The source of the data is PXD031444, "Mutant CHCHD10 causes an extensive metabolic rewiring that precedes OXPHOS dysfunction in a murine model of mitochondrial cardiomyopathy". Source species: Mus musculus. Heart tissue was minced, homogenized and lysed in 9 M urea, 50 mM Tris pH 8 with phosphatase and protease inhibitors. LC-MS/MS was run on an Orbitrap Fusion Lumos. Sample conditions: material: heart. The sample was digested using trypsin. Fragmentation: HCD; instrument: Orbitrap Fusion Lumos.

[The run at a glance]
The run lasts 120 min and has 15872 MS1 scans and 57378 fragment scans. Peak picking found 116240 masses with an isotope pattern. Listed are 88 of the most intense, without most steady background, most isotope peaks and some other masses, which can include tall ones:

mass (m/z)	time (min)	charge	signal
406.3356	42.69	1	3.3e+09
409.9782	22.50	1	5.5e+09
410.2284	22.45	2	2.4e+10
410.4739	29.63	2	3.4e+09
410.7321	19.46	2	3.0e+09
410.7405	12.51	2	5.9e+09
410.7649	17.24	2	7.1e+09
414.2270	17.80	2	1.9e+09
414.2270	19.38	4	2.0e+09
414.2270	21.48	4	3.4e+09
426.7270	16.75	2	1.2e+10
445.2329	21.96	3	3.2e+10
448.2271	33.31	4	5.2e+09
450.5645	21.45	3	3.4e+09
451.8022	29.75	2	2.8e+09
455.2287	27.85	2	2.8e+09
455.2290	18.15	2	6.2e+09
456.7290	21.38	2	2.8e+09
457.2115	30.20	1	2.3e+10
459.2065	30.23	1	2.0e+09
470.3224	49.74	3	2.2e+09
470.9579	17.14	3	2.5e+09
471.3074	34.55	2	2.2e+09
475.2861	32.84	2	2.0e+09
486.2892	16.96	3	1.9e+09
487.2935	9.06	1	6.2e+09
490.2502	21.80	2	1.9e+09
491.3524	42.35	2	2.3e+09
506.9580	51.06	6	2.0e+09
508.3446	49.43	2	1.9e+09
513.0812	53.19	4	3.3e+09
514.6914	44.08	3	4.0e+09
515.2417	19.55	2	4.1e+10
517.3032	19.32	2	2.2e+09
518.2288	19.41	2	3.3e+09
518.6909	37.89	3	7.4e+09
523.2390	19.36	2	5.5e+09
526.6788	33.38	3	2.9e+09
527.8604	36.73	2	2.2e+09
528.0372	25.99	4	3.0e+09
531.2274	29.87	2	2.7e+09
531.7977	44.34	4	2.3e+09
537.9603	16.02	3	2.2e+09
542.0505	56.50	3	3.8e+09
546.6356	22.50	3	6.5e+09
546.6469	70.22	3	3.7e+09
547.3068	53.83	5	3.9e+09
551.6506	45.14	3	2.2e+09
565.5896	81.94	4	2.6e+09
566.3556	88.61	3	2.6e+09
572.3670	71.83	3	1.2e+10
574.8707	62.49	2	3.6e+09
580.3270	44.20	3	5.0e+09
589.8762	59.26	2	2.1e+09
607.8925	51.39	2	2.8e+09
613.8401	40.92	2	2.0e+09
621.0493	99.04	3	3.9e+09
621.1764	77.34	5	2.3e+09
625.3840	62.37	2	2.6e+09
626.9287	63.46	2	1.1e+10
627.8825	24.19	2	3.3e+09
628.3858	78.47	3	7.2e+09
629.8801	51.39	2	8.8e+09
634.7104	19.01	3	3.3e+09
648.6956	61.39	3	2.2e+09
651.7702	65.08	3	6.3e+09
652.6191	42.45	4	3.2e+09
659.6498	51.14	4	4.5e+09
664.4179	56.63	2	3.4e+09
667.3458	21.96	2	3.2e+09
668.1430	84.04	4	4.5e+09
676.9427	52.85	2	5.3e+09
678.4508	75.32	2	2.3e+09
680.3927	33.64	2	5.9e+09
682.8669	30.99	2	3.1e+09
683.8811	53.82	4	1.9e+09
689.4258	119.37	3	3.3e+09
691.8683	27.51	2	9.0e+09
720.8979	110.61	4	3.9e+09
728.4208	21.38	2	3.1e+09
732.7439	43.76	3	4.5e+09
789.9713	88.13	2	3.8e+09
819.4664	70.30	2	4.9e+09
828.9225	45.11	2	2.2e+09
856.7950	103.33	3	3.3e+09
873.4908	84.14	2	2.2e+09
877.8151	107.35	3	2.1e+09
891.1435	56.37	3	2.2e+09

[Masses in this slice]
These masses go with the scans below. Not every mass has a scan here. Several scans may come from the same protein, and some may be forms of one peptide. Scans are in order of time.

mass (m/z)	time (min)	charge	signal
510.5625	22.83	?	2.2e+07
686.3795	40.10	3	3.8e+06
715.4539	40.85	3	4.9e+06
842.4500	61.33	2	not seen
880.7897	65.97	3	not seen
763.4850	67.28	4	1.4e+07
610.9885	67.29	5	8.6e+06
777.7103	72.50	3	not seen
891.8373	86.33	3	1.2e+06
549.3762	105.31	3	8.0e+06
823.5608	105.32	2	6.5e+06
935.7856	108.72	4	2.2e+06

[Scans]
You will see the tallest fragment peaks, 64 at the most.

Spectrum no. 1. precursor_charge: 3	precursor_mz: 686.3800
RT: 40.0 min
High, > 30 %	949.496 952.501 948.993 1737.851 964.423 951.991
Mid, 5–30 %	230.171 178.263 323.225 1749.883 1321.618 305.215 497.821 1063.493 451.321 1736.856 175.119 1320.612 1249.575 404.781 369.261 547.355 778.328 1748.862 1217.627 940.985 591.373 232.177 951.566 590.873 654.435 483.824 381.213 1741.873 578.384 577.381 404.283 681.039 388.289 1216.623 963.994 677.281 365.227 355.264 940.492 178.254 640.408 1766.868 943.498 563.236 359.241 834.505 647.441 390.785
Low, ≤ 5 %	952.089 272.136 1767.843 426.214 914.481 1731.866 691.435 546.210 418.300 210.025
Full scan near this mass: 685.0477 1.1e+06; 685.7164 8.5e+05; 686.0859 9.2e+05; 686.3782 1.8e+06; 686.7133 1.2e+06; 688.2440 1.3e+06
Candidates:
* [+304.2071]-K[+304.2071]AWVSVTNNC[+57.0215]NR (prob. 99%)
Source protein: Titin (Ttn, A2ASS6)
Fragment assignments:
y1: 175.119
y2-NH3: 272.136
intact tag: 305.215
b1²⁺: 369.261
b2²⁺: 404.781
b3²⁺: 497.821
y4-NH3: 546.210
b4²⁺: 547.355
y4: 563.236
b5²⁺: 590.873
b5²⁺ iso1: 591.373
b6²⁺: 640.408
y5: 677.281
y6: 778.328
y8: 964.423
y9: 1063.493
y10: 1249.575
y11: 1320.612
y11 iso1: 1321.618

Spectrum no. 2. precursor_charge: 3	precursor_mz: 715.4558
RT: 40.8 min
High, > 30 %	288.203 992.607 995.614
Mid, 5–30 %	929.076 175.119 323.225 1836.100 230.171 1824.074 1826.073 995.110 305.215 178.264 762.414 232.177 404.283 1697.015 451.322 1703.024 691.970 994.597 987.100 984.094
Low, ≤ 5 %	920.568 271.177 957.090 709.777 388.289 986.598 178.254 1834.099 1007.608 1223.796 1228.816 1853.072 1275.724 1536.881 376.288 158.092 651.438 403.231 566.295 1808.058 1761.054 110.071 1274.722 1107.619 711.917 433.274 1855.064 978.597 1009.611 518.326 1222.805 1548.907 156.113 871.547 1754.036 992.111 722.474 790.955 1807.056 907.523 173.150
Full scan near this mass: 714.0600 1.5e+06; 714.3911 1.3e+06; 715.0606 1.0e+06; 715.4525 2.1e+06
Candidates:
* [+304.2071]-VNK[+304.2071]K[+304.2071]PVYDLR (prob. 90%)
Source protein: Titin (Ttn, A2ASS6)
Fragment assignments:
y1-NH3: 158.092
y1: 175.119
y2-NH3: 271.177
y2: 288.203
intact tag: 305.215
a1: 376.288
y3: 403.231
b1: 404.283
b2: 518.326
y4: 566.295
b4²⁺: 691.970
p-NH3³⁺: 709.777
y6: 762.414
b8-NH3²⁺: 920.568
b8²⁺: 929.076

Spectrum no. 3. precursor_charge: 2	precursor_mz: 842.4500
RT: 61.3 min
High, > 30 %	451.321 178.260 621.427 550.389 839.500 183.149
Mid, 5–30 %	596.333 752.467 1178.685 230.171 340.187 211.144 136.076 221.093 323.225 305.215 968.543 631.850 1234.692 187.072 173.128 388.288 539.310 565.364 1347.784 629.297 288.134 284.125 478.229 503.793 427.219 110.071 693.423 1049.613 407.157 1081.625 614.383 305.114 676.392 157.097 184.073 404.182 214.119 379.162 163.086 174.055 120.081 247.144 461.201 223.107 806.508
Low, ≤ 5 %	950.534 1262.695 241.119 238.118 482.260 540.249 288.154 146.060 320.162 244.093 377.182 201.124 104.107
Candidates:
* YGVGEPLESMAVK[+304.2071] (prob. 99%)
Source protein: Titin (Ttn, A2ASS6)
Fragment assignments:
Imm-Y: 136.076
int. GVG: 214.119
b2: 221.093
int. GEP: 284.125
intact tag: 305.215
b3: 320.162
int. EPL: 340.187
b4: 377.182
int. PLES: 427.219
y1: 451.321
y2: 550.389
y3: 621.427
int. PLESMA: 629.297
y4: 752.467
y5: 839.500
y6-H2O: 950.534
y6: 968.543
y7: 1081.625
y8: 1178.685

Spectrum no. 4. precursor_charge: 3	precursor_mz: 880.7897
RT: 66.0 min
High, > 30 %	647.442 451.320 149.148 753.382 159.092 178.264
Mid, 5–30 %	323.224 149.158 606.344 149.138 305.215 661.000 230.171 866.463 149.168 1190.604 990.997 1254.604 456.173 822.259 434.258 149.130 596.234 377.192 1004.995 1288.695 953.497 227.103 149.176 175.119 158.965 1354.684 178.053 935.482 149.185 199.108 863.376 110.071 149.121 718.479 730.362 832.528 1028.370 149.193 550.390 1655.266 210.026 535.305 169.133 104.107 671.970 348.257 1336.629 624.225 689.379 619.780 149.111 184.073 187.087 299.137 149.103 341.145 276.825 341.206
Candidates:
* [+304.2071]-ETAM[+15.9949]LSWDVPENDGGAPVK[+304.2071] (prob. 99%)
Source protein: Titin (Ttn, A2ASS6)
Fragment assignments:
Imm-W: 159.092
intact tag: 305.215
int. PEN: 341.145
b1: 434.258
y1: 451.320
int. PEND: 456.173
b2: 535.305
y2: 550.390
b3: 606.344
y3: 647.442
b4-CH4SO: 689.379
y4: 718.479
b4: 753.382
y6: 832.528
b5: 866.463
b6-H2O: 935.482
b6: 953.497
b8-CH4SO: 1190.604
b8: 1254.604

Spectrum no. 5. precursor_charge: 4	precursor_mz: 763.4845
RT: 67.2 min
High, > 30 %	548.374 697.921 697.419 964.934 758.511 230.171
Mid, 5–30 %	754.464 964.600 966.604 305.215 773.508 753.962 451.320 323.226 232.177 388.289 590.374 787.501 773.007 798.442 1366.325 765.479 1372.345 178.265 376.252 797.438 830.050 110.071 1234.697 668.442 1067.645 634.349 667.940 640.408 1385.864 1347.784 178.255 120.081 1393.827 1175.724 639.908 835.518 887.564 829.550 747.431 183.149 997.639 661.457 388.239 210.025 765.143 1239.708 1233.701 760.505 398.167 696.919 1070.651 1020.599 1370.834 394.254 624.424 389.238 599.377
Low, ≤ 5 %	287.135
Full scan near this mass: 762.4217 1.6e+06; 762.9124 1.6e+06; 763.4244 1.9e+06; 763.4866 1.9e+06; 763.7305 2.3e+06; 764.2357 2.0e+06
Candidates:
* [+304.2071]-AGSNLK[+304.2071]VDIPISGK[+304.2071]PLPK[+304.2071] (prob. 99%)
Source protein: Titin (Ttn, A2ASS6)
Fragment assignments:
intact tag: 305.215
b1: 376.252
y1: 451.320
y2: 548.374
b6²⁺: 590.374
y6²⁺: 624.424
b4: 634.349
b7²⁺: 639.908
b7²⁺ iso1: 640.408
y3: 661.457
y7²⁺: 667.940
y7²⁺ iso1: 668.442
b8²⁺: 697.419
b8²⁺ iso1: 697.921
b5: 747.431
b9²⁺: 753.962
b9²⁺ iso1: 754.464
y4: 758.511
b14³⁺: 765.143
b14³⁺ iso1: 765.479
y9²⁺: 773.007
y9²⁺ iso1: 773.508
int. PISGK[+304.2071]: 787.501
y10²⁺: 829.550
y10²⁺ iso1: 830.050
b8: 1393.827

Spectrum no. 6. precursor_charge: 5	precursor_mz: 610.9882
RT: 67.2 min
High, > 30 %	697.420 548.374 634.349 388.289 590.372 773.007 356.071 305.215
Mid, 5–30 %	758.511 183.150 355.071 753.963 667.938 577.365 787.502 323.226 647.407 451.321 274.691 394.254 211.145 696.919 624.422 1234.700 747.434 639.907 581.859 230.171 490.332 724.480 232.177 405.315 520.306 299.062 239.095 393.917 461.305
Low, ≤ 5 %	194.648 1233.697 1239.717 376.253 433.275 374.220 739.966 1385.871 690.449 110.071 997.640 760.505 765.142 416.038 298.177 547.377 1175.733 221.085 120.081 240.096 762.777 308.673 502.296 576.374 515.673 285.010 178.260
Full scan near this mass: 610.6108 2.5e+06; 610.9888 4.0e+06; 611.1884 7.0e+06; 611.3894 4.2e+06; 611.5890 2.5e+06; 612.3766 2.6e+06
Same neutral mass as scan 5, at another charge and at about the same time. Shared peaks include scan 5's b9²⁺, b14³⁺, y1, y2, y4, y6²⁺, y7²⁺ and y9²⁺.
Candidates:
* [+304.2071]-AGSNLK[+304.2071]VDIPISGK[+304.2071]PLPK[+304.2071] (prob. 99%)
Source protein: Titin (Ttn, A2ASS6)
Fragment assignments:
int. IP-CO: 183.150
int. IP: 211.145
y2²⁺: 274.691
int. PIS: 298.177
intact tag: 305.215
b1: 376.253
b2: 433.275
y1: 451.321
int. GK[+304.2071]: 490.332
b3-H2O: 502.296
y9³⁺: 515.673
b3: 520.306
y2: 548.374
int. SGK[+304.2071]: 577.365
b6-NH3²⁺: 581.859
b6²⁺: 590.372
y6²⁺: 624.422
b4: 634.349
b7²⁺: 639.907
int. K[+304.2071]VD: 647.407
y7²⁺: 667.938
int. ISGK[+304.2071]: 690.449
b8²⁺: 697.420
y8²⁺: 724.480
b5: 747.434
b9²⁺: 753.963
y4: 758.511
b14³⁺: 765.142
y9²⁺: 773.007
int. PISGK[+304.2071]: 787.502

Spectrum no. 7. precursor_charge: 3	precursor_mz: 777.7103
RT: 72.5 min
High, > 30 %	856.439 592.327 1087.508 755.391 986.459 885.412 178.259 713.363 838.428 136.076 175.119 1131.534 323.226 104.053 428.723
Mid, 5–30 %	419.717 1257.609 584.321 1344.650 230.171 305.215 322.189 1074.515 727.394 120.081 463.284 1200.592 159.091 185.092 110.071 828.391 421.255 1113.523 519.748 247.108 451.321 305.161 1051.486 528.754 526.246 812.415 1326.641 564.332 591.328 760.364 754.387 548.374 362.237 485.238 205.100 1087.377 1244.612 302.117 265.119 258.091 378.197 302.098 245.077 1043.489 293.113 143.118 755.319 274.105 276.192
Candidates:
* [+304.2071]-GTEYTMSGLTTGDEYVFR (prob. 99%)
Source protein: Titin (Ttn, A2ASS6)
Fragment assignments:
Imm-M: 104.053
Imm-F: 120.081
Imm-Y: 136.076
y1: 175.119
int. DE: 245.077
int. YT-H2O: 247.108
int. YT: 265.119
int. TGD: 274.105
int. EY: 293.113
int. GDE: 302.098
y2-NH3: 305.161
intact tag: 305.215
y2: 322.189
b1: 362.237
y3: 421.255
b2: 463.284
a3: 564.332
y4: 584.321
b3: 592.327
y5: 713.363
a4: 727.394
b4: 755.391
y6: 828.391
b5-H2O: 838.428
b5: 856.439
y7: 885.412
y8: 986.459
b7: 1074.515
y9: 1087.508
b8-H2O: 1113.523
b8: 1131.534
y10: 1200.592
b9: 1244.612
y11: 1257.609
y12-H2O: 1326.641
y12: 1344.650

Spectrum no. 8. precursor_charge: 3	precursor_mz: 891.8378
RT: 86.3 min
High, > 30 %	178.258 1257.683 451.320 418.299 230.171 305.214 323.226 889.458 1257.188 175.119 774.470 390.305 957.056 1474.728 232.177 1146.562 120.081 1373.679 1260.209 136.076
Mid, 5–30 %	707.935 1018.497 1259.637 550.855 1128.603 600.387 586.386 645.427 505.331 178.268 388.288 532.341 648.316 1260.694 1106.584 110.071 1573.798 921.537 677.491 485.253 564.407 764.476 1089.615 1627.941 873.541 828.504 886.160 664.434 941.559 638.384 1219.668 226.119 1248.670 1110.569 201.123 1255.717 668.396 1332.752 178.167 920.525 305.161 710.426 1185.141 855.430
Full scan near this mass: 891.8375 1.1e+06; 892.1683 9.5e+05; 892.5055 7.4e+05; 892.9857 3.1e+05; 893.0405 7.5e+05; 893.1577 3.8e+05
Candidates:
* [+304.2071]-LSYK[+304.2071]VTNLQEGAIYYFR (prob. 99%)
Source protein: Titin (Ttn, A2ASS6)
Fragment assignments:
Imm-F: 120.081
Imm-Y: 136.076
y1: 175.119
int. VT: 201.123
y2-NH3: 305.161
intact tag: 305.214
a1: 390.305
b1: 418.299
y3: 485.253
b2: 505.331
b4²⁺: 550.855
b5²⁺: 600.387
y4: 648.316
b3: 668.396
b7²⁺: 707.935
b8²⁺: 764.476
b9²⁺: 828.504
p-NH3³⁺: 886.160
y7: 889.458
b11²⁺: 921.537
b12²⁺: 957.056
y8: 1018.497
y16²⁺: 1128.603
y9: 1146.562
y10: 1259.637
y11: 1373.679
y12: 1474.728
y13: 1573.798

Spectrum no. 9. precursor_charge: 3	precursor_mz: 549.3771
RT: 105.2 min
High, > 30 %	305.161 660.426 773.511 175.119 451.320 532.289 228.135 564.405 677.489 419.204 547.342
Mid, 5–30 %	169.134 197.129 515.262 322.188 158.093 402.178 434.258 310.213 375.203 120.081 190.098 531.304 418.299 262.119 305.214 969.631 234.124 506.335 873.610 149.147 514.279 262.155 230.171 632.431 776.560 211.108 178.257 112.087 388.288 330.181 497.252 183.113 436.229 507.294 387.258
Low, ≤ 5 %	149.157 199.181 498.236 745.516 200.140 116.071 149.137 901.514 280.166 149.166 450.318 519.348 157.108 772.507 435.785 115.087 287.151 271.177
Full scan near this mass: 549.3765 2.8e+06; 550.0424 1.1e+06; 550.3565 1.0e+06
Candidates:
* [+304.2071]-ELLLPVLIK[+304.2071] (prob. 99%)
Source protein: Titin (Ttn, A2ASS6)
Fragment assignments:
intact tag: 305.214
int. LPV: 310.213
b1: 434.258
y1: 451.320
a2: 519.348
b2: 547.342
y2: 564.405
a3: 632.431
b3: 660.426
y3: 677.489
a4: 745.516
b4: 773.511
y4: 776.560
y5: 873.610
b6: 969.631

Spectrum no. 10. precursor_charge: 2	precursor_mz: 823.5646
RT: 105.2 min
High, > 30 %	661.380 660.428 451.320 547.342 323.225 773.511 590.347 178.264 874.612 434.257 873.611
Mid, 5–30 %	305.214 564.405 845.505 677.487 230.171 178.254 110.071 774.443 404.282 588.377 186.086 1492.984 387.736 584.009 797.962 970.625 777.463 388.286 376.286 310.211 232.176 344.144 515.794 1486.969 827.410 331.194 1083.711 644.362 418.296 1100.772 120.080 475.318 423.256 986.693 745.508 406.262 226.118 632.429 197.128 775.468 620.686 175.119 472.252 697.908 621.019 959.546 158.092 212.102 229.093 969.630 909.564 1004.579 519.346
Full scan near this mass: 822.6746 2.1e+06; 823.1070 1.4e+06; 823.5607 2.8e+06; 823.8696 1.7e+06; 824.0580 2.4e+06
Same neutral mass as scan 9, at another charge and at about the same time. Recurring here: scan 9's b2, b3, b4, b6, y1, y2, y3 and y5.
Candidates:
* [+304.2071]-ELLLPVLIK[+304.2071] (prob. 99%)
Source protein: Titin (Ttn, A2ASS6)
Fragment assignments:
intact tag: 305.214
int. LPV: 310.211
a1: 406.262
b1: 434.257
y1: 451.320
a2: 519.346
b2: 547.342
y2: 564.405
a3: 632.429
b3: 660.428
y3: 677.487
b4: 773.511
y5: 873.611
y5 iso1: 874.612
b6: 969.630
y6: 986.693

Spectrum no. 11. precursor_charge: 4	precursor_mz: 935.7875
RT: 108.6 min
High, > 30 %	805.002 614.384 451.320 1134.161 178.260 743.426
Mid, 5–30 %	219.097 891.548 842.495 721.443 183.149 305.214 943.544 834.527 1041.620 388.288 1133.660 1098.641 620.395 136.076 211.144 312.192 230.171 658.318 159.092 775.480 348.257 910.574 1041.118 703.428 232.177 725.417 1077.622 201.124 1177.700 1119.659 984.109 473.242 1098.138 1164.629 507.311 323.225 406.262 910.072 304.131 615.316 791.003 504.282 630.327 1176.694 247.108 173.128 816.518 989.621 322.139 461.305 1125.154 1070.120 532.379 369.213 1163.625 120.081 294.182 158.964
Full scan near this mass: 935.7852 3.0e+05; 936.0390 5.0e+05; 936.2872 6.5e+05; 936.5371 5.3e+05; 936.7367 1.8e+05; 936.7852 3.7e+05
Candidates:
* [+304.2071]-TTITIGWVK[+304.2071]PLFDGGAPITGYTVEYK[+304.2071] (prob. 99%)
Source protein: Titin (Ttn, A2ASS6)
Fragment assignments:
Imm-F: 120.081
Imm-Y: 136.076
Imm-W: 159.092
int. TV-CO: 173.128
int. PL-CO: 183.149
int. TV: 201.124
int. PL: 211.144
int. PIT-H2O: 294.182
int. TGY-H2O: 304.131
intact tag: 305.214
int. PIT: 312.192
int. TGY: 322.139
int. PITG: 369.213
b1: 406.262
y1: 451.320
int. PLFD: 473.242
b2: 507.311
int. VK[+304.2071]: 532.379
y2: 614.384
b3: 620.395
b4-H2O: 703.428
b4: 721.443
y3-H2O: 725.417
y3: 743.426
int. GWVK[+304.2071]: 775.480
b9²⁺: 805.002
b5-H2O: 816.518
b5: 834.527
y4: 842.495
b6: 891.548
b11²⁺: 910.072
b11²⁺ iso1: 910.574
y5: 943.544
b13²⁺: 1041.118
b13²⁺ iso1: 1041.620
b7: 1077.622
b15²⁺: 1098.138
b15²⁺ iso1: 1098.641
b16-NH3²⁺: 1125.154
b16²⁺: 1133.660
y7: 1163.625
b8: 1176.694
b8 iso1: 1177.700

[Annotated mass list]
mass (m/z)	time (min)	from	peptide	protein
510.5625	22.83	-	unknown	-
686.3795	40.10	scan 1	[+304.2071]-K[+304.2071]AWVSVTNNC[+57.0215]NR	Ttn
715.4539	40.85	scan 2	[+304.2071]-VNK[+304.2071]K[+304.2071]PVYDLR	Ttn
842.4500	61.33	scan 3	YGVGEPLESMAVK[+304.2071]	Ttn
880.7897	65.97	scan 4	[+304.2071]-ETAM[+15.9949]LSWDVPENDGGAPVK[+304.2071]	Ttn
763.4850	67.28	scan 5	[+304.2071]-AGSNLK[+304.2071]VDIPISGK[+304.2071]PLPK[+304.2071]	Ttn
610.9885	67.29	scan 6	[+304.2071]-AGSNLK[+304.2071]VDIPISGK[+304.2071]PLPK[+304.2071]	Ttn
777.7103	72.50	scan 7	[+304.2071]-GTEYTMSGLTTGDEYVFR	Ttn
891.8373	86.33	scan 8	[+304.2071]-LSYK[+304.2071]VTNLQEGAIYYFR	Ttn
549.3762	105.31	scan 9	[+304.2071]-ELLLPVLIK[+304.2071]	Ttn
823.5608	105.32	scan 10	[+304.2071]-ELLLPVLIK[+304.2071]	Ttn
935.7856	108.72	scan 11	[+304.2071]-TTITIGWVK[+304.2071]PLFDGGAPITGYTVEYK[+304.2071]	Ttn

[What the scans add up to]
- Scans 1, 2, 3, 4, 5, 6, 7, 8, 9, 10 and 11: 9 peptides of Titin (Ttn, A2ASS6). These scans cover residues 27752-27764, 27821-27830, 27887-27912, 27928-27945, 28081-28099, 28111-28139, 28249-28257 and 28279-28296 of its 35213 residues.